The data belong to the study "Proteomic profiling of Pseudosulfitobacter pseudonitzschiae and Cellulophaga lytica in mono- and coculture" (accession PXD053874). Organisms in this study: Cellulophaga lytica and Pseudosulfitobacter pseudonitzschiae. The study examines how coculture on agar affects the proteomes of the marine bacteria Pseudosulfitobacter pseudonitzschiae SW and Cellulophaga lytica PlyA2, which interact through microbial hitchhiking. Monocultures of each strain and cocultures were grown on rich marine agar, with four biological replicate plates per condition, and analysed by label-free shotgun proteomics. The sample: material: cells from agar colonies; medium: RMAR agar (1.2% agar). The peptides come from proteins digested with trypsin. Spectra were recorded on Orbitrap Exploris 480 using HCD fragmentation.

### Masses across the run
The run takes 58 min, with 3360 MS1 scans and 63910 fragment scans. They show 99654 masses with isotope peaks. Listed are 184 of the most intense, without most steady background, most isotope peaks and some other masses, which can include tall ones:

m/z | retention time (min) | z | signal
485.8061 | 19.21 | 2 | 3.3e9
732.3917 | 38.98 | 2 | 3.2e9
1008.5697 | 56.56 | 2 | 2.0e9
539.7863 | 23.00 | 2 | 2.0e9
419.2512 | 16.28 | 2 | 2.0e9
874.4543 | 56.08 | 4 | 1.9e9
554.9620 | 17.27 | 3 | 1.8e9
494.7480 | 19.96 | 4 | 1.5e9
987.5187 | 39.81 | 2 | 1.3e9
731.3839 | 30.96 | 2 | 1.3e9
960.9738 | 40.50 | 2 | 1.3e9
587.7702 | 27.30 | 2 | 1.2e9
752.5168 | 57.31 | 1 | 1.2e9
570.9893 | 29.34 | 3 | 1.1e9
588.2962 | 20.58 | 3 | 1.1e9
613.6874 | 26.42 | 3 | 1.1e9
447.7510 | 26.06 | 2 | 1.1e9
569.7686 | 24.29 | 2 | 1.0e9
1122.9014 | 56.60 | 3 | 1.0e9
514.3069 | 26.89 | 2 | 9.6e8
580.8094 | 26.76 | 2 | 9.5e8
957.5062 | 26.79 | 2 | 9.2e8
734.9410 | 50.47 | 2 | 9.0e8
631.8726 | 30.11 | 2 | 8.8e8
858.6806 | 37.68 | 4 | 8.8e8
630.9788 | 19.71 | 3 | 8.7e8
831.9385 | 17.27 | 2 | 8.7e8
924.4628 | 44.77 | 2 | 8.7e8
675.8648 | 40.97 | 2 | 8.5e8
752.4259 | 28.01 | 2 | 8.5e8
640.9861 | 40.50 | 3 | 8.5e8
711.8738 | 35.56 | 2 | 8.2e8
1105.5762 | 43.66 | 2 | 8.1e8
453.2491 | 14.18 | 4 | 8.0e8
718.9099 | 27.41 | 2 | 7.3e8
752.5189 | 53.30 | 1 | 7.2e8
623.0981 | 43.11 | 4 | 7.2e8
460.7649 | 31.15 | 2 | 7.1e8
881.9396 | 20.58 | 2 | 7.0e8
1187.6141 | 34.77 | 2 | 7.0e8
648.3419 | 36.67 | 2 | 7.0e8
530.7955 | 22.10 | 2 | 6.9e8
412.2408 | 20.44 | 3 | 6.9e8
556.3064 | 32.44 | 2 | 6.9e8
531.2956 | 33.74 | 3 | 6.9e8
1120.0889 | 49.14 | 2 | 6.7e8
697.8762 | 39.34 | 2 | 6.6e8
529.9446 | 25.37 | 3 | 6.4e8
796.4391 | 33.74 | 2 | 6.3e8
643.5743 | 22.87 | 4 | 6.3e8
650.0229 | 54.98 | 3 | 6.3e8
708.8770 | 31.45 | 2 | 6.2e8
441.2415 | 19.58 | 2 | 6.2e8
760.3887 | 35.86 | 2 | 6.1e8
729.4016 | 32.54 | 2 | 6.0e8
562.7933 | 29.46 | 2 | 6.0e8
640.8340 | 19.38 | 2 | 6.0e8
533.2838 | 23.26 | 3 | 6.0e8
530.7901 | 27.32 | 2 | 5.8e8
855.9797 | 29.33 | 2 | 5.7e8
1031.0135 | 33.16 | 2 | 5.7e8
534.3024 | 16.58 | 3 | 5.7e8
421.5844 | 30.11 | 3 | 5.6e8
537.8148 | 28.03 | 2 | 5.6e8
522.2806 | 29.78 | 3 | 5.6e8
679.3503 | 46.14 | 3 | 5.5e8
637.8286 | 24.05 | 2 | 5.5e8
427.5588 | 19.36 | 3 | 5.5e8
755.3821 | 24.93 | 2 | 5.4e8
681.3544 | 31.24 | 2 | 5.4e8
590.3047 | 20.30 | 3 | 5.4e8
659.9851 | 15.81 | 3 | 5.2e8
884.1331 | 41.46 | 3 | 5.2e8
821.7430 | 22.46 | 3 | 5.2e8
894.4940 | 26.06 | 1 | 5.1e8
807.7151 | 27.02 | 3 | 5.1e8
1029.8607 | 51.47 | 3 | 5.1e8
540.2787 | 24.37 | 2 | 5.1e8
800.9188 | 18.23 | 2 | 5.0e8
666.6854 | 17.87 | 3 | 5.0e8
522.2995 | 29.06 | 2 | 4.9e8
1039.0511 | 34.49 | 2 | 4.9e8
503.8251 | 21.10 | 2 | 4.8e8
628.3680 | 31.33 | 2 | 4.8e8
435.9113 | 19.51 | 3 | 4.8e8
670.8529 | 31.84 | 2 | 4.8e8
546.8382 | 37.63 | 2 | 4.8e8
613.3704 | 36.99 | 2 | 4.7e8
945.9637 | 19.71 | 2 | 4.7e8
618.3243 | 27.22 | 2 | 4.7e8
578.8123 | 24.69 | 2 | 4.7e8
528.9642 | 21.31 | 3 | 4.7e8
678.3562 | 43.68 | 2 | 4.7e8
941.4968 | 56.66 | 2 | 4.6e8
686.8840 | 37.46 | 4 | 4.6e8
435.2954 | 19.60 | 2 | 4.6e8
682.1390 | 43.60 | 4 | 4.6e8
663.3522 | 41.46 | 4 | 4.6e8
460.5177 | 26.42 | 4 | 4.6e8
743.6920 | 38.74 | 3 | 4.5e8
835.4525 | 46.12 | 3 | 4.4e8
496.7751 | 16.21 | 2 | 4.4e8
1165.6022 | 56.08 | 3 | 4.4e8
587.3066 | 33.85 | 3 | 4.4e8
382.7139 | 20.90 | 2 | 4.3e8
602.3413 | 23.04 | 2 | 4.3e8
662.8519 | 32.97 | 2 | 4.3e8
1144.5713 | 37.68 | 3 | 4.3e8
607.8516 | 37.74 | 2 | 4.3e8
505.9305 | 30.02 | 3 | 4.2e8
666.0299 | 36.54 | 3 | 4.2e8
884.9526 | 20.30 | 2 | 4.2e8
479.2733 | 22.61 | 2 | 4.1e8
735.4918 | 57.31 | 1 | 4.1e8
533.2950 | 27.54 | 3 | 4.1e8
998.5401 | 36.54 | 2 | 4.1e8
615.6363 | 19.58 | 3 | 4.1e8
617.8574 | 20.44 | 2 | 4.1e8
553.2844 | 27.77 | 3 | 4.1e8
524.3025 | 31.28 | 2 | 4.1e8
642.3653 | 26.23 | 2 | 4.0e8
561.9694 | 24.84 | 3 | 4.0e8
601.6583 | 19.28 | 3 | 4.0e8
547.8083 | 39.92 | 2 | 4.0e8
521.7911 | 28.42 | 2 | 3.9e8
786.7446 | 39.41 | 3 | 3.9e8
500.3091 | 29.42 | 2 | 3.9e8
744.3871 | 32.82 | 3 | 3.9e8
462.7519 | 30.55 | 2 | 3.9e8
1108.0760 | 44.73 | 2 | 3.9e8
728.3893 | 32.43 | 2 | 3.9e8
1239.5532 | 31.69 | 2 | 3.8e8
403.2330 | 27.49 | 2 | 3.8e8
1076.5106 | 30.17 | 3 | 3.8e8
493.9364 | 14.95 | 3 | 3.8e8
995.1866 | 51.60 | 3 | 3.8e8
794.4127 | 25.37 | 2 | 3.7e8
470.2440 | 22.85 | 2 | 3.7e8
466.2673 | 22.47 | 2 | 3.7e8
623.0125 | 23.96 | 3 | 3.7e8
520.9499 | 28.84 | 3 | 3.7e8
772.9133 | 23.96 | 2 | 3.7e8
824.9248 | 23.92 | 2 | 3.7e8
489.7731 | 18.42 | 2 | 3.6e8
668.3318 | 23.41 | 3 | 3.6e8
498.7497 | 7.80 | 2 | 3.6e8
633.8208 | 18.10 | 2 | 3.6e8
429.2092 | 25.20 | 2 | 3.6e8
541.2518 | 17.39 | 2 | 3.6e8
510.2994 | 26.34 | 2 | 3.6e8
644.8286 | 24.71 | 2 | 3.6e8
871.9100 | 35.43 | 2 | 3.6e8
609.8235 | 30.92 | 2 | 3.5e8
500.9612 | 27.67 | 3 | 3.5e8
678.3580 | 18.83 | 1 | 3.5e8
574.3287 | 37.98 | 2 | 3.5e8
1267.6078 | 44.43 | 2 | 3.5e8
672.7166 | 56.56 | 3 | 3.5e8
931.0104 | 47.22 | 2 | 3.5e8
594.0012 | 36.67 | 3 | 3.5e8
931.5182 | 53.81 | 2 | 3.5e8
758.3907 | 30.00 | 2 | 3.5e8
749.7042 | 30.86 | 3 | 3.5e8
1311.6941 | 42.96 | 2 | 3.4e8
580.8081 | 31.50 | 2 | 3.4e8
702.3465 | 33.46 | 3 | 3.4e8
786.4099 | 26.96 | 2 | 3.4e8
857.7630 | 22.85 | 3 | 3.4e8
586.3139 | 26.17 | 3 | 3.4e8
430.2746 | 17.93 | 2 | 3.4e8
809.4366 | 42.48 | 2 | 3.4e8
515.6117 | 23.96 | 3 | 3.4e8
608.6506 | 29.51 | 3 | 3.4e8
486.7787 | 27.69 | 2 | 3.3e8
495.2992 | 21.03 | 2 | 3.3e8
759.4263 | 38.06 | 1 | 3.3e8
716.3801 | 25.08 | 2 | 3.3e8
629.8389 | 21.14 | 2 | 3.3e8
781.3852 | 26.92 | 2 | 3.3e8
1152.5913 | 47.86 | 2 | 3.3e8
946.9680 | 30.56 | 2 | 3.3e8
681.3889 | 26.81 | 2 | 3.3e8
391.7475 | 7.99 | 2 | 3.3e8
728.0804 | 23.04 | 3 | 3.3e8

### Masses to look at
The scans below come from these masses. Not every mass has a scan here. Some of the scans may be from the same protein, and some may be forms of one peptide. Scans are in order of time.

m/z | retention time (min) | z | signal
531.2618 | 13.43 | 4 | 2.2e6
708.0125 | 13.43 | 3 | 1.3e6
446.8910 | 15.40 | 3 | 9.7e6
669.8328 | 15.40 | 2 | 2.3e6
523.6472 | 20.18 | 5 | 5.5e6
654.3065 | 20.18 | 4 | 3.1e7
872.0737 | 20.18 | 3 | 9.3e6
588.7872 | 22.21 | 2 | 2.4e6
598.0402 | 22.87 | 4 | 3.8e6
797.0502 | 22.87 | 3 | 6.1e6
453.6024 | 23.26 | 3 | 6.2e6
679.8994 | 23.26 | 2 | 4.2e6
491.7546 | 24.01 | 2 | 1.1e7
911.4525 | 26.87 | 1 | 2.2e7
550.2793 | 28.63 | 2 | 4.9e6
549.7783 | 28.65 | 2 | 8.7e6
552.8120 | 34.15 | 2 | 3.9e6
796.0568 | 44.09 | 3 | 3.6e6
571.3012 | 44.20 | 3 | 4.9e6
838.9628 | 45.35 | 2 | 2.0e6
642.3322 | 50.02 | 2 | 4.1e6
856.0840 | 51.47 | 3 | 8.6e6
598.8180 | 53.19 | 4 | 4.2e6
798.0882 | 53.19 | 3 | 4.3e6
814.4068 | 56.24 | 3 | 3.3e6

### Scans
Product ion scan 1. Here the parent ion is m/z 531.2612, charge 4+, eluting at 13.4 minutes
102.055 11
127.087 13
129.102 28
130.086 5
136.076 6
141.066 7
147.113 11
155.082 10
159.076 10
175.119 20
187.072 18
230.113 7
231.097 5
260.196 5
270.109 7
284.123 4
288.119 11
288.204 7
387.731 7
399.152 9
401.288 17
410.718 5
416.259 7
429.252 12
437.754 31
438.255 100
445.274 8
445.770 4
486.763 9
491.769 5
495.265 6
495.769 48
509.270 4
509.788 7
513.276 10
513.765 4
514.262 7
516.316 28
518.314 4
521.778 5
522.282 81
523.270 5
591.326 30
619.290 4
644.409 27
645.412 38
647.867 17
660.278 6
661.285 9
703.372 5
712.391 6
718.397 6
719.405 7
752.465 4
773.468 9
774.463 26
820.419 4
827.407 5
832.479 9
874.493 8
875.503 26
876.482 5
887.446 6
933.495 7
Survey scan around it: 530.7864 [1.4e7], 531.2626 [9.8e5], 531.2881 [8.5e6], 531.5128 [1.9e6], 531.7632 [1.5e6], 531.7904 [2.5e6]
Top hit: GPEANDDELYEHHKVVAAK
P(correct): 99%
Identified fragments: y(1) (147.11), y(7) (752.47), y(8)(2+) (445.27), y(9)(2+) (509.79), y(10)(2+) (591.33), y(11)(2+) (647.87), y(12)(2+) (712.39), y(14)(2+) (827.41), b(2) (155.08), b(3) (284.12), y(1)-18 (129.10), y(1)-17 (130.09), y(12)-18(2+) (703.37), a(2) (127.09), immonium E (102.06), immonium Y (136.08)

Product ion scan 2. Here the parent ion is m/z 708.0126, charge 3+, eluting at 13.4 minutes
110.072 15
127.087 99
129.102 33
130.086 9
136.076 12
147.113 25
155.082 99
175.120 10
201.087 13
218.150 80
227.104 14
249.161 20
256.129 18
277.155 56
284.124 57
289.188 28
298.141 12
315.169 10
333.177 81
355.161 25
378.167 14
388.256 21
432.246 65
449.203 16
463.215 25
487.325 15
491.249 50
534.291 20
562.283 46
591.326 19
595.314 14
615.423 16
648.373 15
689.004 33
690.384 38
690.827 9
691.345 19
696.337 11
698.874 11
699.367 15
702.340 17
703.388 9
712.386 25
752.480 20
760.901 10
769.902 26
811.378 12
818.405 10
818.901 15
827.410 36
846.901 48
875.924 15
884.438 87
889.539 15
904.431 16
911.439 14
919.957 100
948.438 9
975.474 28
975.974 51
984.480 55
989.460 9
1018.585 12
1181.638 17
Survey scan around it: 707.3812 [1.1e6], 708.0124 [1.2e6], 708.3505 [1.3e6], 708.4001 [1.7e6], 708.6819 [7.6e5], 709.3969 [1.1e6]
The same neutral mass as scan 1, at another charge and at about the same time. The peaks in common include scan 1's b(2), b(3), y(1), y(7), y(10)(2+), y(12)(2+) and y(14)(2+).
Top hit: GPEANDDELYEHHKVVAAK
P(correct): 99%
Identified fragments: y(1) (147.11), y(2) (218.15), y(3) (289.19), y(4) (388.26), y(5) (487.33), y(6) (615.42), y(7) (752.48), y(8) (889.54), y(9) (1018.59), y(10) (1181.64), y(10)(2+) (591.33), y(12)(2+) (712.39), y(13)(2+) (769.90), y(14)(2+) (827.41), y(15)(2+) (884.44), y(16)(2+) (919.96), y(17)(2+) (984.48), y(18)(3+) (689.00), b(2) (155.08), b(3) (284.12), b(4) (355.16), y(1)-18 (129.10), y(1)-17 (130.09), y(12)-18(2+) (703.39), y(13)-18(2+) (760.90), y(14)-18(2+) (818.41), y(14)-17(2+) (818.90), y(15)-17(2+) (875.92), y(16)-17(2+) (911.44), y(17)-18(2+) (975.47), a(2) (127.09), a(3) (256.13), precursor-17(3+) (702.34), int(EA) (201.09), int(PE) (227.10), int(LY-28) (249.16), int(LY) (277.16), int(PEA) (298.14), immonium H (110.07), immonium Y (136.08), y(17)-18(2+)+i (975.97)

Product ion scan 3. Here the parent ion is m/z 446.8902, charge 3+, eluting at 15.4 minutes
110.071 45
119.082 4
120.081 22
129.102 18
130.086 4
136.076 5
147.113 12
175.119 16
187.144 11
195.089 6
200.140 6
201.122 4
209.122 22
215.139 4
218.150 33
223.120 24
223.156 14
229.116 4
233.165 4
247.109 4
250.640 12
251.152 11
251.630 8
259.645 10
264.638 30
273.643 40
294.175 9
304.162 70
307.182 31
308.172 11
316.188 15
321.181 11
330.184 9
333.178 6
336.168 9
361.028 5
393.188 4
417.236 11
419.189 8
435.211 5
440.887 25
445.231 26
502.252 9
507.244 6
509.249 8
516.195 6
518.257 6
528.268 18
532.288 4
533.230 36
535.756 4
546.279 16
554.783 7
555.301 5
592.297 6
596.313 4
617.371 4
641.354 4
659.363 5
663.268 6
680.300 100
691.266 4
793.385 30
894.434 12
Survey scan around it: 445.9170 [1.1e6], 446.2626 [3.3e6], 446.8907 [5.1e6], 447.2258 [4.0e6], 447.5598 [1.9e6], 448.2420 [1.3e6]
Top hit: HIGHTLFNDER
P(correct): 99%
Identified fragments: y(1) (175.12), y(2) (304.16), y(3) (419.19), y(4) (533.23), y(5) (680.30), y(6) (793.39), y(7) (894.43), b(2) (251.15), b(3) (308.17), b(4) (445.23), b(4)(2+) (223.12), b(5) (546.28), b(5)(2+) (273.64), b(6) (659.36), b(6)(2+) (330.18), b(9)(2+) (518.26), y(5)-17 (663.27), y(8)-18(2+) (507.24), y(9)-18(2+) (535.76), y(10)-18(2+) (592.30), b(5)-18 (528.27), b(5)-18(2+) (264.64), b(6)-18 (641.35), b(6)-18(2+) (321.18), b(9)-18(2+) (509.25), a(2) (223.16), a(4) (417.24), precursor-18(3+) (440.89), int(TL-28) (187.14), int(GH) (195.09), int(TL) (215.14), immonium H (110.07), immonium F (120.08)

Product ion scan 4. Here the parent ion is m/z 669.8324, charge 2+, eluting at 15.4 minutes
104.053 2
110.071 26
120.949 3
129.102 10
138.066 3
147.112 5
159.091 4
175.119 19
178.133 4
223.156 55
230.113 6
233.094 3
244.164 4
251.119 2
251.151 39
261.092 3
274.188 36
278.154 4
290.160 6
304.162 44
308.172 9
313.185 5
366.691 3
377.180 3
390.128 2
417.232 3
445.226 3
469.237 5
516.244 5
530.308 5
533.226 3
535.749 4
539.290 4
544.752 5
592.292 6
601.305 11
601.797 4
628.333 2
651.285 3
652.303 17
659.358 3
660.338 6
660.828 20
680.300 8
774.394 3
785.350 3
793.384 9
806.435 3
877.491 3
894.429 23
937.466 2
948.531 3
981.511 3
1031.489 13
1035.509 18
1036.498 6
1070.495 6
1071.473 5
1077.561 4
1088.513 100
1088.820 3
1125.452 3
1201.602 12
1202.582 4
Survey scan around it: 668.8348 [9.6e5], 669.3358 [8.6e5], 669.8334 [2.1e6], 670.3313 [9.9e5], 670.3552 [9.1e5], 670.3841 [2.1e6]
Same neutral mass as scan 3, in a different charge state and at about the same time. The peaks in common include scan 3's b(4), b(6), y(1), y(2), y(4), y(5), y(6) and y(7).
Top hit: HIGHTLFNDER
P(correct): 99%
Identified fragments: y(1) (175.12), y(2) (304.16), y(4) (533.23), y(5) (680.30), y(6) (793.38), y(7) (894.43), y(8) (1031.49), y(8)(2+) (516.24), y(9) (1088.51), y(9)(2+) (544.75), y(10) (1201.60), y(10)(2+) (601.31), b(2) (251.15), b(3) (308.17), b(4) (445.23), b(6) (659.36), b(7) (806.44), b(9) (1035.51), y(9)-18 (1070.50), y(9)-17 (1071.47), y(9)-18(2+) (535.75), y(10)-18(2+) (592.29), b(3)-18 (290.16), a(2) (223.16), precursor-18(2+) (660.83), immonium H (110.07)

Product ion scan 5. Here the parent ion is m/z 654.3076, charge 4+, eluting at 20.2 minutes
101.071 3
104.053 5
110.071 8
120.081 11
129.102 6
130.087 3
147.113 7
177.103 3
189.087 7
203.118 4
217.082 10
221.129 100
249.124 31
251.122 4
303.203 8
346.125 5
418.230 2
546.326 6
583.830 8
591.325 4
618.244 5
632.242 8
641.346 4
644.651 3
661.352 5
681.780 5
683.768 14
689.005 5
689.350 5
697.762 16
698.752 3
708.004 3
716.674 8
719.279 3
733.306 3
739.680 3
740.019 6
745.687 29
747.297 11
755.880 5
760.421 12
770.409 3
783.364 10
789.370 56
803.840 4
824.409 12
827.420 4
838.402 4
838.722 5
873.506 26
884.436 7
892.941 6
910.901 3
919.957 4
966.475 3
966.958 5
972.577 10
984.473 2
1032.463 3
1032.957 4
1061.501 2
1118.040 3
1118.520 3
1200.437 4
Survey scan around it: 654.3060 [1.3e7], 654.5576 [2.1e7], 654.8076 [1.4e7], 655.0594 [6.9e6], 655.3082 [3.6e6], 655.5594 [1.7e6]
Against scan 2, the neutral mass is about 492.19 Da heavier. Shared peaks include that scan's y(1), y(10)(2+), y(14)(2+), y(15)(2+), y(16)(2+), y(17)(2+) and y(18)(3+).
Top hit: SEEFGPEANDDELYEHHKVVAAK
P(correct): 90%
Identified fragments: y(1) (147.11), y(10)(2+) (591.33), y(14)(2+) (827.42), y(15)(2+) (884.44), y(16)(2+) (919.96), y(17)(2+) (984.47), y(18)(3+) (689.01), y(19)(3+) (708.00), b(2) (217.08), b(3) (346.13), y(1)-18 (129.10), y(1)-17 (130.09), a(2) (189.09), immonium H (110.07), immonium F (120.08)

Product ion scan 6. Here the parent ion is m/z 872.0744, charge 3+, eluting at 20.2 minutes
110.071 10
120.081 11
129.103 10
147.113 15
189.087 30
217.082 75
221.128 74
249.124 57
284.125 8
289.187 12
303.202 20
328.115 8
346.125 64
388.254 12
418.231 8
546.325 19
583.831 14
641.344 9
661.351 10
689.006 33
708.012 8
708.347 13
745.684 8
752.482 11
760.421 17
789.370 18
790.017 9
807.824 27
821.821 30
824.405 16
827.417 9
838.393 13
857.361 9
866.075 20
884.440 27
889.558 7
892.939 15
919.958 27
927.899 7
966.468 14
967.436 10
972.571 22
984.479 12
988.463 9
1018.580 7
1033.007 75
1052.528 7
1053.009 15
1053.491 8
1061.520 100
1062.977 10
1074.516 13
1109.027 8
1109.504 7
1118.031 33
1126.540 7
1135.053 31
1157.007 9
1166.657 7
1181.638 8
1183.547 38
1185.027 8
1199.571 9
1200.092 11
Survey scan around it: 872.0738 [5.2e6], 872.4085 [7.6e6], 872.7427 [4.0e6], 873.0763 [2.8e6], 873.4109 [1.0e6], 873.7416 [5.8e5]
Same neutral mass as scan 5, in a different charge state and at about the same time. The peaks in common include scan 5's b(2), b(3), y(1), y(14)(2+), y(15)(2+), y(16)(2+) and y(17)(2+).
Top hit: SEEFGPEANDDELYEHHKVVAAK
P(correct): 99%
Identified fragments: y(1) (147.11), y(3) (289.19), y(4) (388.25), y(7) (752.48), y(9) (1018.58), y(10) (1181.64), y(14)(2+) (827.42), y(15)(2+) (884.44), y(16)(2+) (919.96), y(17)(2+) (984.48), y(18)(2+) (1033.01), y(19)(2+) (1061.52), y(20)(2+) (1135.05), y(21)(2+) (1199.57), b(2) (217.08), b(3) (346.13), y(1)-18 (129.10), y(19)-17(2+) (1053.01), y(20)-17(2+) (1126.54), b(3)-18 (328.12), a(2) (189.09), precursor-18(3+) (866.08), int(GPE) (284.13), immonium H (110.07), immonium F (120.08)

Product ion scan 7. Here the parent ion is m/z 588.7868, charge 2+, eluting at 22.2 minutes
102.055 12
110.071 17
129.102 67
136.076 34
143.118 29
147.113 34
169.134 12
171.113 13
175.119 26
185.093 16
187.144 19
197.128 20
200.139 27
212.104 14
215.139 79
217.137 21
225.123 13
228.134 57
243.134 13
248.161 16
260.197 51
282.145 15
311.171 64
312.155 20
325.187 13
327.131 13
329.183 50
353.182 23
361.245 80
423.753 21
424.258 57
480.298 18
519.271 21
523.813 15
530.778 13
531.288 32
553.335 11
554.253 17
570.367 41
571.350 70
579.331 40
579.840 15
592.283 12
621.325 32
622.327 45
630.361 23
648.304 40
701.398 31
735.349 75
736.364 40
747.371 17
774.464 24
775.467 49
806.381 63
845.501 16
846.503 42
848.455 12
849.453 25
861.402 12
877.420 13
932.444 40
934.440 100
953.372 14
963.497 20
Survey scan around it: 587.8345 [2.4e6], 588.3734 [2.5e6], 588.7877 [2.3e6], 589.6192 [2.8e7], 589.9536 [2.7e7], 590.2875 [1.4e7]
Top hit: EIGAASEAWSR
P(correct): 99%
Identified fragments: y(1) (175.12), y(4) (519.27), y(5) (648.30), y(6) (735.35), y(7) (806.38), y(8) (877.42), y(9) (934.44), b(2) (243.13), b(2)-18 (225.12), b(3)-18 (282.15), b(4)-18 (353.18), a(1) (102.06), a(2) (215.14)
Likely co-fragmented peptide: MNKEGYDDIAVVQER (3+), giving y(4) (531.29), y(5) (630.36), y(6) (701.40), b(8) (953.37)

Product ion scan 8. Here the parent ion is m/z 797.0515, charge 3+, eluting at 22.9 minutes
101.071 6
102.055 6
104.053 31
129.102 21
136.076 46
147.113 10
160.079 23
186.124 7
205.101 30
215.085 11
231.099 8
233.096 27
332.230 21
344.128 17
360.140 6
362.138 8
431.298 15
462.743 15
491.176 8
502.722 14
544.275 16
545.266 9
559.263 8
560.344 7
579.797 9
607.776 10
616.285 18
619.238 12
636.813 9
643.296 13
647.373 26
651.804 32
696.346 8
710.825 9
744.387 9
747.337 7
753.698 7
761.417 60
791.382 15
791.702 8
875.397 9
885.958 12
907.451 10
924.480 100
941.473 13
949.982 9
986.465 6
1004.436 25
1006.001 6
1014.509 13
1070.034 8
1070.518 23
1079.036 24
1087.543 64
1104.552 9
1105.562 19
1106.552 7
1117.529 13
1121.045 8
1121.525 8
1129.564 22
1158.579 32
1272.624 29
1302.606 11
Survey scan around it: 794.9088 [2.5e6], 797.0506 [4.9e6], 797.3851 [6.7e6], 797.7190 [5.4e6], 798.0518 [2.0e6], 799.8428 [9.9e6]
Top hit: MTEEQKQELNAYYNSEVGKK
P(correct): 99%
Identified fragments: y(1) (147.11), y(3) (332.23), y(4) (431.30), y(5) (560.34), y(6) (647.37), y(7) (761.42), y(8) (924.48), y(8)(2+) (462.74), y(9) (1087.54), y(9)(2+) (544.28), y(10) (1158.58), y(10)(2+) (579.80), y(11) (1272.62), y(11)(2+) (636.81), y(15)(2+) (885.96), y(16)(2+) (949.98), y(17)(2+) (1014.51), y(18)(2+) (1079.04), b(2) (233.10), b(3) (362.14), b(5) (619.24), b(6) (747.34), b(7) (875.40), b(8) (1004.44), b(8)(2+) (502.72), b(9) (1117.53), b(9)(2+) (559.26), b(10)(2+) (616.29), b(11) (1302.61), b(11)(2+) (651.80), y(1)-18 (129.10), y(7)-17 (744.39), y(8)-17 (907.45), y(9)-17 (1070.52), y(16)-17(2+) (941.47), y(17)-17(2+) (1006.00), y(18)-18(2+) (1070.03), y(19)-17(2+) (1121.05), b(2)-18 (215.09), b(3)-18 (344.13), b(10)-17(2+) (607.78), b(11)-17(2+) (643.30), a(2) (205.10), precursor-17(3+) (791.38), int(GK) (186.12), int(TE) (231.10), int(TEE) (360.14), immonium Q (101.07), immonium E (102.06), immonium M (104.05), immonium Y (136.08)

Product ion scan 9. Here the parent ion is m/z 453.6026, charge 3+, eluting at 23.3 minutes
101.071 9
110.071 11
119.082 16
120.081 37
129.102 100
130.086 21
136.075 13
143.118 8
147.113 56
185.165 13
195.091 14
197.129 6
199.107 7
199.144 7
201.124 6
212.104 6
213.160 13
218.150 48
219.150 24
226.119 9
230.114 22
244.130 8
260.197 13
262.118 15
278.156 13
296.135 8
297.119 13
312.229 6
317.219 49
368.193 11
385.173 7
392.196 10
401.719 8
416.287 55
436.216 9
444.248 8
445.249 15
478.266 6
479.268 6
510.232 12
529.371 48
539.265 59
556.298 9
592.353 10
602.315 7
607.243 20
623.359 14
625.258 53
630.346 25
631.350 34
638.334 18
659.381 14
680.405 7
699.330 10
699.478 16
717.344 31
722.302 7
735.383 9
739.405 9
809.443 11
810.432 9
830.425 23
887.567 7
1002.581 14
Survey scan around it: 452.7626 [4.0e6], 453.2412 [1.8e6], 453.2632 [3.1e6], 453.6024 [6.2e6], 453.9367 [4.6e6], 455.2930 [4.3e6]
Top hit: IDKDTSGLLVVAK
P(correct): 99%
Identified fragments: y(1) (147.11), y(2) (218.15), y(3) (317.22), y(4) (416.29), y(5) (529.37), y(7) (699.48), y(10) (1002.58), y(12)(2+) (623.36), b(7) (717.34), b(8) (830.43), y(1)-18 (129.10), y(1)-17 (130.09), b(7)-18 (699.33), a(2) (201.12), int(LVV) (312.23)
Likely co-fragmented peptide: GHTVDDPVFNMK (3+), giving y(2) (278.16), b(3) (296.14), y(3) (392.20), b(5) (510.23), y(4) (539.27), b(6) (625.26), y(5) (638.33), y(6) (735.38)

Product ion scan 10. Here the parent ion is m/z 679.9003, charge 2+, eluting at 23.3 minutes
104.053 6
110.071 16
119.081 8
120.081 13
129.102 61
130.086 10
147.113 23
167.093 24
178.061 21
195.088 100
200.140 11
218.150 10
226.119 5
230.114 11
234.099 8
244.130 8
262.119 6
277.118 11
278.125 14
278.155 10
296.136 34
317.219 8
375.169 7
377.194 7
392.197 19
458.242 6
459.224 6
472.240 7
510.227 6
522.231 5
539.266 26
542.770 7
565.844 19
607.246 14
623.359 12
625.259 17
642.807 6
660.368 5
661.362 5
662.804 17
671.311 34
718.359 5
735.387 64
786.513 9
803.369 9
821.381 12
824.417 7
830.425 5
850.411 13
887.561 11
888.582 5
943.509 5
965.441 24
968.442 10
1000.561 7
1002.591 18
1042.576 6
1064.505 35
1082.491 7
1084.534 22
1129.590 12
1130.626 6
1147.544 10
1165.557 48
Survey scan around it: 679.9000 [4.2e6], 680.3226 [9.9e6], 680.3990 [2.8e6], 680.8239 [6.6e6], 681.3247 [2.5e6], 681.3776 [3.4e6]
The same neutral mass as scan 9, in a different charge state and at about the same time. Recurring here: that scan's b(8), y(1), y(2), y(3), y(10) and y(12)(2+).
Top hit: IDKDTSGLLVVAK
P(correct): 90%
Identified fragments: y(1) (147.11), y(2) (218.15), y(3) (317.22), y(8) (786.51), y(9) (887.56), y(10) (1002.59), y(11)(2+) (565.84), y(12)(2+) (623.36), b(4) (472.24), b(8) (830.43), b(9) (943.51), b(10) (1042.58), y(1)-18 (129.10), y(1)-17 (130.09), y(2)-18 (200.14)
Likely co-fragmented peptide: GHTVDDPVFNMK (2+), giving b(2) (195.09), y(2) (278.16), b(3) (296.14), y(3) (392.20), b(5) (510.23), y(4) (539.27), b(6) (625.26), y(6) (735.39), b(8) (821.38), y(7) (850.41), y(8) (965.44), b(9) (968.44), y(9) (1064.51), b(10) (1082.49), y(10) (1165.56)

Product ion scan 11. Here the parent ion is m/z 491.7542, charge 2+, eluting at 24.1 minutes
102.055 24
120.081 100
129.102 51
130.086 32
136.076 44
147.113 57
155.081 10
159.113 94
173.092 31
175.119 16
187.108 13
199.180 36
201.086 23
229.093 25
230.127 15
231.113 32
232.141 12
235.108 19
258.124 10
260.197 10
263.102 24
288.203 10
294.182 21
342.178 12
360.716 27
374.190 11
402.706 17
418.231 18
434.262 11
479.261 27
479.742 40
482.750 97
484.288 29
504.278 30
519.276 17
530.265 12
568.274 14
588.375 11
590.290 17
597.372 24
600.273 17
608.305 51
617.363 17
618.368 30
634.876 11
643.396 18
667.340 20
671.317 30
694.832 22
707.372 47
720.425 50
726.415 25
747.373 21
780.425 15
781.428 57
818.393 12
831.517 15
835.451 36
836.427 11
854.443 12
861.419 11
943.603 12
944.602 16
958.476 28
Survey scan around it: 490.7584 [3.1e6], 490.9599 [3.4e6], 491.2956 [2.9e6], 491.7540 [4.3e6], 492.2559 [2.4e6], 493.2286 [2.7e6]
Top hit: QFVENAFK
P(correct): 99%
Identified fragments: y(1) (147.11), y(2) (294.18), y(4) (479.26), y(5) (608.31), y(6) (707.37), y(7) (854.44), y(1)-18 (129.10), y(1)-17 (130.09), y(5)-18 (590.29), y(7)-18 (836.43), b(2)-18 (258.12), b(5)-18 (600.27), b(6)-18 (671.32), precursor-18(2+) (482.75), immonium E (102.06), immonium F (120.08)

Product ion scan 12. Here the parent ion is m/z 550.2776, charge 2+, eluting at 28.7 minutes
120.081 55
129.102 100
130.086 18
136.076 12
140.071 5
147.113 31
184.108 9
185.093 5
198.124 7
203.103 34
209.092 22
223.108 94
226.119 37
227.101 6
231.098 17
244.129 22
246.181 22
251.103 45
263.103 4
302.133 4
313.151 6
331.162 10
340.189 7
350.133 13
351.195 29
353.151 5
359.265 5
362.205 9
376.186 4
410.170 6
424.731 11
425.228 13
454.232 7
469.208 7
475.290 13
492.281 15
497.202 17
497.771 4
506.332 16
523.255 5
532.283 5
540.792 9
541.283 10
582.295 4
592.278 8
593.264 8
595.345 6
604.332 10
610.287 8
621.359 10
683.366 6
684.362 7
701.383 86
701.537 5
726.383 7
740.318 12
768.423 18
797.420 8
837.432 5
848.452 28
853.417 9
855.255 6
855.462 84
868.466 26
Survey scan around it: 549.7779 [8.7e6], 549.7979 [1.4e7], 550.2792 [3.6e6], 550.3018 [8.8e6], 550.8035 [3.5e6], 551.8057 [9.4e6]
Top hit: TEAAMTFLSK at M+1
P(correct): 65%
Identified fragments: y(1) (147.11), y(5) (595.35), y(6) (726.38), y(7) (797.42), y(8) (868.47), b(2) (231.10), b(3) (302.13), y(1)-18 (129.10), y(1)-17 (130.09), a(2) (203.10), immonium F (120.08)

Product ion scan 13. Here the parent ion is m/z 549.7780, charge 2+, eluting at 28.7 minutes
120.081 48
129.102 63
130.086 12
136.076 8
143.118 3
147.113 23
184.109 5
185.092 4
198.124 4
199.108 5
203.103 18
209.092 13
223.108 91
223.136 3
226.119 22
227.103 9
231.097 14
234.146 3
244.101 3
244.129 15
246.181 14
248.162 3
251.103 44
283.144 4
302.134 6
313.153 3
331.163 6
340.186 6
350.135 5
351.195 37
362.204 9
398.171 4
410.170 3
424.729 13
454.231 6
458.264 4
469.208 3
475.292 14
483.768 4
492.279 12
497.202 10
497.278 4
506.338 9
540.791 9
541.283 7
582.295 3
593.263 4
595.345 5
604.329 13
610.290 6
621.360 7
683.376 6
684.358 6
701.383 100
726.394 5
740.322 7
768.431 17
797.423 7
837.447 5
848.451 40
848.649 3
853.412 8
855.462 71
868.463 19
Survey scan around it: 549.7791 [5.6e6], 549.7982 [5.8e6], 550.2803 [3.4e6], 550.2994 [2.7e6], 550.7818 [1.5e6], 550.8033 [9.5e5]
Top hit: TEAAMTFLSK
P(correct): 99%
Identified fragments: y(1) (147.11), y(2) (234.15), y(5) (595.35), y(6) (726.39), y(7) (797.42), y(8) (868.46), b(2) (231.10), b(3) (302.13), y(1)-18 (129.10), y(1)-17 (130.09), a(2) (203.10), immonium F (120.08)
Likely co-fragmented peptide: DKSFDFIVK (2+), giving b(2) (244.13), y(2) (246.18), b(3) (331.16), y(5) (621.36), b(6) (740.32), y(6) (768.43), b(7) (853.41), y(7) (855.46)

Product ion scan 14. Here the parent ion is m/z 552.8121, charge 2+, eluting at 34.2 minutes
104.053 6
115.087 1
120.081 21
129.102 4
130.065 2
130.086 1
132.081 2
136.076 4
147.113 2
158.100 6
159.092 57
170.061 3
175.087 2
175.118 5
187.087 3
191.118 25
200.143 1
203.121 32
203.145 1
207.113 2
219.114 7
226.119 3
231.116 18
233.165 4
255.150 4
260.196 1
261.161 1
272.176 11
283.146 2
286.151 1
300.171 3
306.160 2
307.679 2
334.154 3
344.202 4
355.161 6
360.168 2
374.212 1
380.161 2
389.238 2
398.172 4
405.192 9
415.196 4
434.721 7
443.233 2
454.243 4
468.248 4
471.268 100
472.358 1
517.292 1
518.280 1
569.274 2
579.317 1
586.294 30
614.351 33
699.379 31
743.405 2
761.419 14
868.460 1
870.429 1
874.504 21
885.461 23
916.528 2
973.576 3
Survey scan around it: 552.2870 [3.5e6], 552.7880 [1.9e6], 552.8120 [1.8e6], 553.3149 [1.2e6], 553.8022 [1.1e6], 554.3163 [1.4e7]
Top hit: MVLFPQELK
P(correct): 99%
Identified fragments: y(1) (147.11), y(2) (260.20), y(3) (389.24), y(5) (614.35), y(5)(2+) (307.68), y(6) (761.42), y(7) (874.50), y(8) (973.58), b(2) (231.12), b(3) (344.20), y(1)-18 (129.10), y(1)-17 (130.09), y(6)-18 (743.41), a(2) (203.12), int(PQE) (355.16), int(PQEL) (468.25), immonium M (104.05), immonium F (120.08)
Likely co-fragmented peptide: AFWLDPAQR (2+), giving y(1) (175.12), b(2) (219.11), y(3) (374.21), b(3) (405.19), y(4) (471.27), b(4) (518.28), y(5) (586.29), y(6) (699.38), y(7) (885.46)

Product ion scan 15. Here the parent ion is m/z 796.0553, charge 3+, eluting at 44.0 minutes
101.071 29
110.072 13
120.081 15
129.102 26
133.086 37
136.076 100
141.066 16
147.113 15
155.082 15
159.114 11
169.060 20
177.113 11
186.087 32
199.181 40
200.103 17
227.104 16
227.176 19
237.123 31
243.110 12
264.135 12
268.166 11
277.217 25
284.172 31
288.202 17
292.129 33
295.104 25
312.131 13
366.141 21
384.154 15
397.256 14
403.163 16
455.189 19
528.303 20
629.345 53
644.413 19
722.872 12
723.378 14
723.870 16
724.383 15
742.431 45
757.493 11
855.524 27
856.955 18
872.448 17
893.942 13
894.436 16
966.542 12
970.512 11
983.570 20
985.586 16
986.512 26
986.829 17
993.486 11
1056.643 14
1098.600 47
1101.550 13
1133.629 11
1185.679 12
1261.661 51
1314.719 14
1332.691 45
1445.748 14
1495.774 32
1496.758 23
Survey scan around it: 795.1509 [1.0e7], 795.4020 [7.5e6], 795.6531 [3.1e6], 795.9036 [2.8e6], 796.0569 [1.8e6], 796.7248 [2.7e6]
Top hit: ANGSAAQYQYAYDQLLTMLHK
P(correct): 99%
Identified fragments: y(1) (147.11), y(2) (284.17), y(3) (397.26), y(4) (528.30), y(5) (629.35), y(6) (742.43), y(7) (855.52), y(8) (983.57), y(9) (1098.60), y(10) (1261.66), y(11) (1332.69), y(12) (1495.77), y(14)(2+) (893.94), y(16)(2+) (993.49), b(2) (186.09), b(3) (243.11), y(1)-18 (129.10), y(8)-17 (966.54), b(2)-17 (169.06), b(4)-18 (312.13), b(5)-17 (384.15), b(6)-17 (455.19), int(LL-28) (199.18), int(AQ) (200.10), int(LL) (227.18), int(QY-28) (264.14), int(QY) (292.13), immonium Q (101.07), immonium H (110.07), immonium Y (136.08), y(14)(2+)+i (894.44)

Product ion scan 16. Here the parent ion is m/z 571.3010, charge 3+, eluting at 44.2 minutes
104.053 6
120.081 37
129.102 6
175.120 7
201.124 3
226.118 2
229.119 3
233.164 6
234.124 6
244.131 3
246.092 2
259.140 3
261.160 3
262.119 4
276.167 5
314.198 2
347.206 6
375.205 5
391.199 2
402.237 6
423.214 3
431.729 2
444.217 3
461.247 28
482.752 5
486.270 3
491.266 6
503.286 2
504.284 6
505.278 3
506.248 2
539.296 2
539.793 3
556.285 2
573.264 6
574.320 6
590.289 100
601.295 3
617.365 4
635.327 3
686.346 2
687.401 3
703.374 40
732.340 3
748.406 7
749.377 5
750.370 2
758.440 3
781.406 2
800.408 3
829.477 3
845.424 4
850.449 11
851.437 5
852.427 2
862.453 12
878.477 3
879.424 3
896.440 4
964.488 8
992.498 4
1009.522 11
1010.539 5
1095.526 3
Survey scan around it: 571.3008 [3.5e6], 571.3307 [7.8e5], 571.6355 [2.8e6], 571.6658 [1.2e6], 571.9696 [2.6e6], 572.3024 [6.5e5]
Top hit: IDKFLMNFIENATR
P(correct): 99%
Identified fragments: y(1) (175.12), y(2) (276.17), y(3) (347.21), y(4) (461.25), y(5) (590.29), y(6) (703.37), y(7) (850.45), y(8) (964.49), y(8)(2+) (482.75), y(9) (1095.53), b(2) (229.12), b(4) (504.28), b(5) (617.37), b(6) (748.41), b(7) (862.45), b(7)(2+) (431.73), b(8) (1009.52), y(2)-17 (259.14), y(4)-17 (444.22), y(5)-17 (573.26), y(6)-17 (686.35), b(4)-18 (486.27), b(4)-17(2+) (244.13), b(7)-17 (845.42), b(7)-17(2+) (423.21), b(8)-17 (992.50), a(2) (201.12), int(FL-28) (233.16), int(MN) (246.09), int(FL) (261.16), int(DKF) (391.20), int(FLMN) (506.25), immonium M (104.05), immonium F (120.08)
Likely co-fragmented peptide: NFLIPQGLAALATPSAK (3+), giving b(2) (262.12), b(3) (375.21), y(4) (402.24), y(5) (503.29), y(6) (574.32), y(7) (687.40), y(8) (758.44), y(9) (829.48)

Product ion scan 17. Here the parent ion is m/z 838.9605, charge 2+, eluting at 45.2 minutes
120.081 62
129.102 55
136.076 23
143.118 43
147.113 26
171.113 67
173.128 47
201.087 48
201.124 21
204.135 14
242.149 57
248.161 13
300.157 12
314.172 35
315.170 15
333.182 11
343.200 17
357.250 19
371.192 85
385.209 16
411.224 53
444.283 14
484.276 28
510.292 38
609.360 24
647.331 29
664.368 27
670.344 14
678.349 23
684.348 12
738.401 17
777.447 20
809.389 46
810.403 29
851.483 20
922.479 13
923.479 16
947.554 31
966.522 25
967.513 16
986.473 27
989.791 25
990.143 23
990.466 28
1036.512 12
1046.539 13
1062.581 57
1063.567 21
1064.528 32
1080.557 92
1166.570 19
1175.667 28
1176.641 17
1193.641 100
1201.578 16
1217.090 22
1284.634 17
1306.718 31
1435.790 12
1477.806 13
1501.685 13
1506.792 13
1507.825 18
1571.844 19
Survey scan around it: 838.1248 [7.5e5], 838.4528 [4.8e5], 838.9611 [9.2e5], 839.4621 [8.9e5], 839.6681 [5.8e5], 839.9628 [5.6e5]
Top hit: AVAEILNDLEVVYTK
P(correct): 99%
Identified fragments: y(1) (147.11), y(2) (248.16), y(3) (411.22), y(4) (510.29), y(5) (609.36), y(6) (738.40), y(7) (851.48), y(8) (966.52), y(9) (1080.56), y(10) (1193.64), y(11) (1306.72), y(13) (1506.79), b(2) (171.11), b(3) (242.15), b(4) (371.19), b(5) (484.28), y(1)-18 (129.10), a(2) (143.12), a(4) (343.20), int(AE) (201.09), int(VAE) (300.16), int(AEI) (314.17), immonium Y (136.08)
Likely co-fragmented peptide: KYTVADMITGFGVAEAAKHYYDIYGGTVEGK (4+), giving y(2) (204.14), y(7) (647.33), b(6) (678.35), b(7) (809.39), y(8) (810.40), y(9) (923.48), y(11) (1201.58), b(12) (1284.63)

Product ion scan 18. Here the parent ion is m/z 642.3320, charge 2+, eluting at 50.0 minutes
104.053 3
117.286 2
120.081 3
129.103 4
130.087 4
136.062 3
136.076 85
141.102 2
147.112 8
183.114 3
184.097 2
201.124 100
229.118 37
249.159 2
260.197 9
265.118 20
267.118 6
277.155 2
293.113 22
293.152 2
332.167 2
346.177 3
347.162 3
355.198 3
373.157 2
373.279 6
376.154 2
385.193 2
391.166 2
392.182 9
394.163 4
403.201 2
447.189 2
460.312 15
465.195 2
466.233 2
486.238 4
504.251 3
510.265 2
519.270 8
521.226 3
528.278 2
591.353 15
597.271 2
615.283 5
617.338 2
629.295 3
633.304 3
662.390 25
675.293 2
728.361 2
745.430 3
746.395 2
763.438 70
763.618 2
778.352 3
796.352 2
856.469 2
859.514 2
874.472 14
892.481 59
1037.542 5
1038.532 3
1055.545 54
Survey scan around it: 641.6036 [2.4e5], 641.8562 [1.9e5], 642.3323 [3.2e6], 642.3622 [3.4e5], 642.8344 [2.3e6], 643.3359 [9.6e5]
Top hit: DLYETAMSLLK
P(correct): 99%
Identified fragments: y(1) (147.11), y(2) (260.20), y(3) (373.28), y(4) (460.31), y(5) (591.35), y(6) (662.39), y(7) (763.44), y(8) (892.48), y(9) (1055.55), y(9)(2+) (528.28), b(2) (229.12), b(3) (392.18), b(4) (521.23), y(1)-18 (129.10), y(1)-17 (130.09), y(7)-18 (745.43), y(8)-18 (874.47), y(9)-18 (1037.54), y(9)-18(2+) (519.27), b(6)-18 (675.29), a(2) (201.12), int(LY-28) (249.16), int(YE-28) (265.12), int(LY) (277.16), int(YE) (293.11), int(TAMS) (391.17), int(YET) (394.16), int(AMSL) (403.20), int(YETA) (465.20), immonium M (104.05), immonium Y (136.08)

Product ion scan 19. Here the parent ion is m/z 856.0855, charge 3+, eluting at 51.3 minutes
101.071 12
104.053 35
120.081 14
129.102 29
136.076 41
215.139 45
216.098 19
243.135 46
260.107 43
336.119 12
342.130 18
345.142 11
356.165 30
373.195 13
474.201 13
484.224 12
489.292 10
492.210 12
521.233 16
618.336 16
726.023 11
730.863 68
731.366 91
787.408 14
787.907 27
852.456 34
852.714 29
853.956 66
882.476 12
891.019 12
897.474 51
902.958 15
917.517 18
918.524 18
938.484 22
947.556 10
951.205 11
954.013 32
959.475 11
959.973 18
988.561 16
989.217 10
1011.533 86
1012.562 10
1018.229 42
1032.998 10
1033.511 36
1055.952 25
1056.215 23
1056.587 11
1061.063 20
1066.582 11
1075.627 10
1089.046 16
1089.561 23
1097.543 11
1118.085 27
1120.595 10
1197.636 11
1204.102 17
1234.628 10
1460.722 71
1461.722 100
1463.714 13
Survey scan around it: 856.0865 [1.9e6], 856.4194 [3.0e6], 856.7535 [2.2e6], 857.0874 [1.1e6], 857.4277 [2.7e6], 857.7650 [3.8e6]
Top hit: ELMQFNTEIPEDMASVIEKWR
P(correct): 99%
Identified fragments: y(3) (489.29), y(4) (618.34), y(7) (917.52), y(8) (988.56), y(10) (1234.63), y(12) (1460.72), y(12)(2+) (730.86), y(13)(2+) (787.41), y(16)(2+) (959.48), y(17)(2+) (1033.00), b(2) (243.14), b(3)-18 (356.17), b(4)-18 (484.22), a(2) (215.14), int(PED) (342.13), int(NTE) (345.14), int(FNTE) (492.21), immonium Q (101.07), immonium M (104.05), immonium F (120.08), y(12)(2+)+i (731.37), y(7)+i (918.52), y(16)(2+)+i (959.97), y(12)+i (1461.72)

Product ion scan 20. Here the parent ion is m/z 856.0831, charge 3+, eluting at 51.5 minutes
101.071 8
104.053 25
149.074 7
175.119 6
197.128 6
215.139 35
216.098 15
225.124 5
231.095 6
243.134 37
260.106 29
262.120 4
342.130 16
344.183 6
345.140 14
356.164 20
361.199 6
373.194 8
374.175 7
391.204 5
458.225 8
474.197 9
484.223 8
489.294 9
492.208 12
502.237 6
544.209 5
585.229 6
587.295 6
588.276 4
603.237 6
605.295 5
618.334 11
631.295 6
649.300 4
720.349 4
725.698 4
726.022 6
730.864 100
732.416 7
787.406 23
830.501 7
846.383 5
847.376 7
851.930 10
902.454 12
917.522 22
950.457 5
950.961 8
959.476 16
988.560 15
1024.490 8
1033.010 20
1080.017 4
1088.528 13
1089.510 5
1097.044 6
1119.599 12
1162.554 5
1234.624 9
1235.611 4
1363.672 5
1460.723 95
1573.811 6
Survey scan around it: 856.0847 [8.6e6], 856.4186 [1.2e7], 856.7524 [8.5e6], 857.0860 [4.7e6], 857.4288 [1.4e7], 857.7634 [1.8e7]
The same precursor as scan 19 and at about the same time. The peaks in common include scan 19's y(7), y(8), y(10), y(12), y(12)(2+), y(13)(2+), y(16)(2+) and y(17)(2+).
Top hit: ELMQFNTEIPEDMASVIEKWR
P(correct): 99%
Identified fragments: y(1) (175.12), y(2) (361.20), y(3) (489.29), y(4) (618.33), y(7) (917.52), y(8) (988.56), y(9) (1119.60), y(10) (1234.62), y(11) (1363.67), y(12) (1460.72), y(12)(2+) (730.86), y(13) (1573.81), y(13)(2+) (787.41), y(14)(2+) (851.93), y(15)(2+) (902.45), y(16)(2+) (959.48), y(17)(2+) (1033.01), y(18)(2+) (1097.04), y(19)(2+) (1162.55), b(2) (243.13), b(3) (374.18), b(4) (502.24), b(5) (649.30), y(16)-17(2+) (950.96), y(17)-17(2+) (1024.49), b(2)-18 (225.12), b(3)-18 (356.16), b(4)-18 (484.22), b(5)-18 (631.30), b(7)-18 (846.38), b(7)-17 (847.38), a(2) (215.14), int(NT) (216.10), int(MQ) (260.11), int(FN) (262.12), int(PED) (342.13), int(TEI) (344.18), int(NTE) (345.14), int(LMQ) (373.19), int(NTEI) (458.23), int(FNTE) (492.21), int(PEDMA) (544.21), immonium Q (101.07), immonium M (104.05)

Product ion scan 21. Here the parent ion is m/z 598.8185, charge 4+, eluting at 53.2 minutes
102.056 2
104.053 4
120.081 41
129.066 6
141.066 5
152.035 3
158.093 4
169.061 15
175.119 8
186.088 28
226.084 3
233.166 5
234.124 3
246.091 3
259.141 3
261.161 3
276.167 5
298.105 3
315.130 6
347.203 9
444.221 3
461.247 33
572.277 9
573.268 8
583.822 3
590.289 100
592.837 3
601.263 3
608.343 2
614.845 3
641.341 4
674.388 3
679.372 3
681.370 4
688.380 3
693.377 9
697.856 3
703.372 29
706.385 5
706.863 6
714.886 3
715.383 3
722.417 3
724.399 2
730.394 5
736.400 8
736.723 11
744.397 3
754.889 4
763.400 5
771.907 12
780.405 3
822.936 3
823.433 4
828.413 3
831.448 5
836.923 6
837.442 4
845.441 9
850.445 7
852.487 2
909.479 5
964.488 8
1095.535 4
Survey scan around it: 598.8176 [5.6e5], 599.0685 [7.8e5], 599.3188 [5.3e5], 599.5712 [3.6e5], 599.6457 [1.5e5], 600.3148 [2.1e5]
Against scan 16, the neutral mass is about 680.36 Da heavier. Shared peaks include that scan's y(2), y(3), y(4), y(5), y(6), y(7), y(8) and y(9). Moved by the same mass, divided by the ion's charge: scan 16's b(2) to 909.48 (b(8) here), b(7)(2+) to 771.91 (b(13)(2+) here).
Top hit: GQEPLRIDKFLMNFIENATR
P(correct): 99%
Identified fragments: y(1) (175.12), y(2) (276.17), y(3) (347.20), y(4) (461.25), y(5) (590.29), y(6) (703.37), y(7) (850.45), y(8) (964.49), y(9) (1095.54), y(17)(3+) (693.38), y(18)(3+) (736.40), b(2) (186.09), b(3) (315.13), b(6) (681.37), b(8) (909.48), b(12)(2+) (714.89), b(13)(2+) (771.91), b(14)(2+) (845.44), y(2)-17 (259.14), y(4)-17 (444.22), y(5)-18 (572.28), y(5)-17 (573.27), b(2)-17 (169.06), b(3)-17 (298.11), b(10)-18(2+) (583.82), b(13)-17(2+) (763.40), b(14)-17(2+) (836.92), a(2) (158.09), int(FL-28) (233.17), int(MN) (246.09), int(FL) (261.16), immonium E (102.06), immonium M (104.05), immonium F (120.08), b(12)(2+)+i (715.38)

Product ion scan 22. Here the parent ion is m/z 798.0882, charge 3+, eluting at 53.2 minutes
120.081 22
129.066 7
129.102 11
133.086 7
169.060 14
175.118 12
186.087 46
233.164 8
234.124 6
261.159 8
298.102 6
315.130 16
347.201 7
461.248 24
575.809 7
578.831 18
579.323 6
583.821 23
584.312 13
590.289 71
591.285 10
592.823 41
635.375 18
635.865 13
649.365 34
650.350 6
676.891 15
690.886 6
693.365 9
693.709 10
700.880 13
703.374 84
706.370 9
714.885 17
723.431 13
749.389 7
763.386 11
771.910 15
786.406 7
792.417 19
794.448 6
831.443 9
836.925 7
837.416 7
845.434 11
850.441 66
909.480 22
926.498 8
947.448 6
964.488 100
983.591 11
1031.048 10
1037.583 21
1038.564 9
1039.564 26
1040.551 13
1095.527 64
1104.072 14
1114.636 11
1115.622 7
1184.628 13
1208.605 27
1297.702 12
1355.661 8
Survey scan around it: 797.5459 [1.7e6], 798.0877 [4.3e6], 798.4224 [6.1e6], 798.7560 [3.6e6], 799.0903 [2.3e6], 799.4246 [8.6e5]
The same neutral mass as scan 21, at another charge and at about the same time. The peaks in common include that scan's y(1), y(3), y(4), y(5), y(6), y(7), y(8) and y(9).
Top hit: GQEPLRIDKFLMNFIENATR
P(correct): 99%
Identified fragments: y(1) (175.12), y(3) (347.20), y(4) (461.25), y(5) (590.29), y(6) (703.37), y(7) (850.44), y(8) (964.49), y(9) (1095.53), y(10) (1208.61), y(11) (1355.66), y(17)(2+) (1039.56), y(18)(2+) (1104.07), b(2) (186.09), b(3) (315.13), b(7) (794.45), b(8) (909.48), b(9) (1037.58), b(10) (1184.63), b(10)(2+) (592.82), b(11) (1297.70), b(11)(2+) (649.37), b(12)(2+) (714.89), b(13)(2+) (771.91), b(14)(2+) (845.43), y(8)-17 (947.45), y(17)-17(2+) (1031.05), b(2)-17 (169.06), b(3)-17 (298.10), b(10)-18(2+) (583.82), b(10)-17(2+) (584.31), b(12)-17(2+) (706.37), b(13)-17(2+) (763.39), b(14)-17(2+) (836.93), precursor-17(3+) (792.42), int(FL-28) (233.16), int(FL) (261.16), immonium F (120.08)

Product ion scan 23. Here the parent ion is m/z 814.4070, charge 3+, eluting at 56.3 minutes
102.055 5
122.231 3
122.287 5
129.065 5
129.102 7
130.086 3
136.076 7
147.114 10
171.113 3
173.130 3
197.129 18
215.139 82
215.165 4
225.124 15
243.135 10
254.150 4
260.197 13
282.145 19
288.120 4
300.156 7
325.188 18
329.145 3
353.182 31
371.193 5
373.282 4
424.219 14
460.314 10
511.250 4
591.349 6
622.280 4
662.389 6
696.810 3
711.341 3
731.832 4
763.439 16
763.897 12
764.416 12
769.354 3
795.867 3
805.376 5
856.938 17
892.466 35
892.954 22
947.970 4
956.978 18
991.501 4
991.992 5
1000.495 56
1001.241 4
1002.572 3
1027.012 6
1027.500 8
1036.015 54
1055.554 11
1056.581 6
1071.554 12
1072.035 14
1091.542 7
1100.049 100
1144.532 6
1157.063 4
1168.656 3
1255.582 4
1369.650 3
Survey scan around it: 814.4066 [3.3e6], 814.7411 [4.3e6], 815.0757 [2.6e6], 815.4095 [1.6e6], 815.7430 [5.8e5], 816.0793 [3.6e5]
Compared with scan 18, the neutral mass is about 1157.55 Da heavier. Recurring here: scan 18's y(1), y(2), y(3), y(4), y(5), y(6), y(7) and y(9).
Top hit: EIGAASEAWSRDLYETAMSLLK
P(correct): 99%
Identified fragments: y(1) (147.11), y(2) (260.20), y(3) (373.28), y(4) (460.31), y(5) (591.35), y(6) (662.39), y(7) (763.44), y(9) (1055.55), y(13)(2+) (763.90), y(14)(2+) (856.94), y(16)(2+) (956.98), y(17)(2+) (1000.50), y(18)(2+) (1036.02), y(20)(2+) (1100.05), b(2) (243.14), b(3) (300.16), b(4) (371.19), y(1)-18 (129.10), y(1)-17 (130.09), y(16)-18(2+) (947.97), y(17)-18(2+) (991.50), y(17)-17(2+) (991.99), y(18)-18(2+) (1027.01), y(18)-17(2+) (1027.50), y(20)-17(2+) (1091.54), b(2)-18 (225.12), b(3)-18 (282.15), b(4)-18 (353.18), b(5)-18 (424.22), b(6)-18 (511.25), b(8)-18 (711.34), b(12)-18 (1255.58), b(13)-17 (1369.65), a(1) (102.06), a(2) (215.14), int(GA) (129.07), int(IG) (171.11), int(ASE) (288.12), immonium Y (136.08)

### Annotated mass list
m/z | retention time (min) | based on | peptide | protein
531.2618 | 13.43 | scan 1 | GPEANDDELYEHHKVVAAK | Pseudouridine synthase (F0RAK5)
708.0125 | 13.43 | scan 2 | GPEANDDELYEHHKVVAAK | Pseudouridine synthase (F0RAK5)
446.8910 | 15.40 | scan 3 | HIGHTLFNDER | Pseudouridine synthase (F0RAK5)
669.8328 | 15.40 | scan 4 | HIGHTLFNDER | Pseudouridine synthase (F0RAK5)
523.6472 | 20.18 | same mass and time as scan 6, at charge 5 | SEEFGPEANDDELYEHHKVVAAK | Pseudouridine synthase (F0RAK5)
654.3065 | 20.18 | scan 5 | SEEFGPEANDDELYEHHKVVAAK | Pseudouridine synthase (F0RAK5)
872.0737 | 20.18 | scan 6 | SEEFGPEANDDELYEHHKVVAAK | Pseudouridine synthase (F0RAK5)
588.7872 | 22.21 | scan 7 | EIGAASEAWSR | DUF2059 domain-containing protein (F0RFP5)
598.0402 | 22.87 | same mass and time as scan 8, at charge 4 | MTEEQKQELNAYYNSEVGKK | DUF2059 domain-containing protein (F0RFP5)
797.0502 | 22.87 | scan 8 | MTEEQKQELNAYYNSEVGKK | DUF2059 domain-containing protein (F0RFP5)
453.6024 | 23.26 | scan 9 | IDKDTSGLLVVAK | Pseudouridine synthase (F0RAK5)
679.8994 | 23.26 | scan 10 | IDKDTSGLLVVAK | Pseudouridine synthase (F0RAK5)
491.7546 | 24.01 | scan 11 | QFVENAFK | Pseudouridine synthase (F0RAK5)
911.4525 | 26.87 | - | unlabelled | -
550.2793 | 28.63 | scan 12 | TEAAMTFLSK at M+1 (uncertain) | Pseudouridine synthase (F0RAK5), if the peptide is right
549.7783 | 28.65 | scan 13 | TEAAMTFLSK | Pseudouridine synthase (F0RAK5)
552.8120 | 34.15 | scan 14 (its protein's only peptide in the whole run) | MVLFPQELK | aat (rests on one peptide)
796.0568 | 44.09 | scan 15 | ANGSAAQYQYAYDQLLTMLHK | DUF2059 domain-containing protein (F0RFP5)
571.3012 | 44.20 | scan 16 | IDKFLMNFIENATR | Pseudouridine synthase (F0RAK5)
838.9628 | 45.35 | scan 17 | AVAEILNDLEVVYTK | DUF2059 domain-containing protein (F0RFP5)
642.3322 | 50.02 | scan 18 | DLYETAMSLLK | DUF2059 domain-containing protein (F0RFP5)
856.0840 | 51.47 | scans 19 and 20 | ELMQFNTEIPEDMASVIEKWR | Pseudouridine synthase (F0RAK5)
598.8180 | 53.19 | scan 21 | GQEPLRIDKFLMNFIENATR | Pseudouridine synthase (F0RAK5)
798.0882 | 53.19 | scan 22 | GQEPLRIDKFLMNFIENATR | Pseudouridine synthase (F0RAK5)
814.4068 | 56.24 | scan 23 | EIGAASEAWSRDLYETAMSLLK | DUF2059 domain-containing protein (F0RFP5)

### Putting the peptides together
- Scans 1, 2, 3, 4, 5, 6, 9, 10, 11, 13, 16, 19, 20, 21 and 22: 9 peptides of Pseudouridine synthase (Celly_0563, F0RAK5). These scans cover residues 2-44, 152-174, 260-270, 287-294 and 315-335 of its 344 residues. Scan 12 may belong here too.
- Scans 7, 8, 15, 17, 18 and 23: 6 peptides of DUF2059 domain-containing protein (Celly_2199, F0RFP5). These scans cover residues 35-55, 77-91, 120-139 and 150-171 of its 171 residues.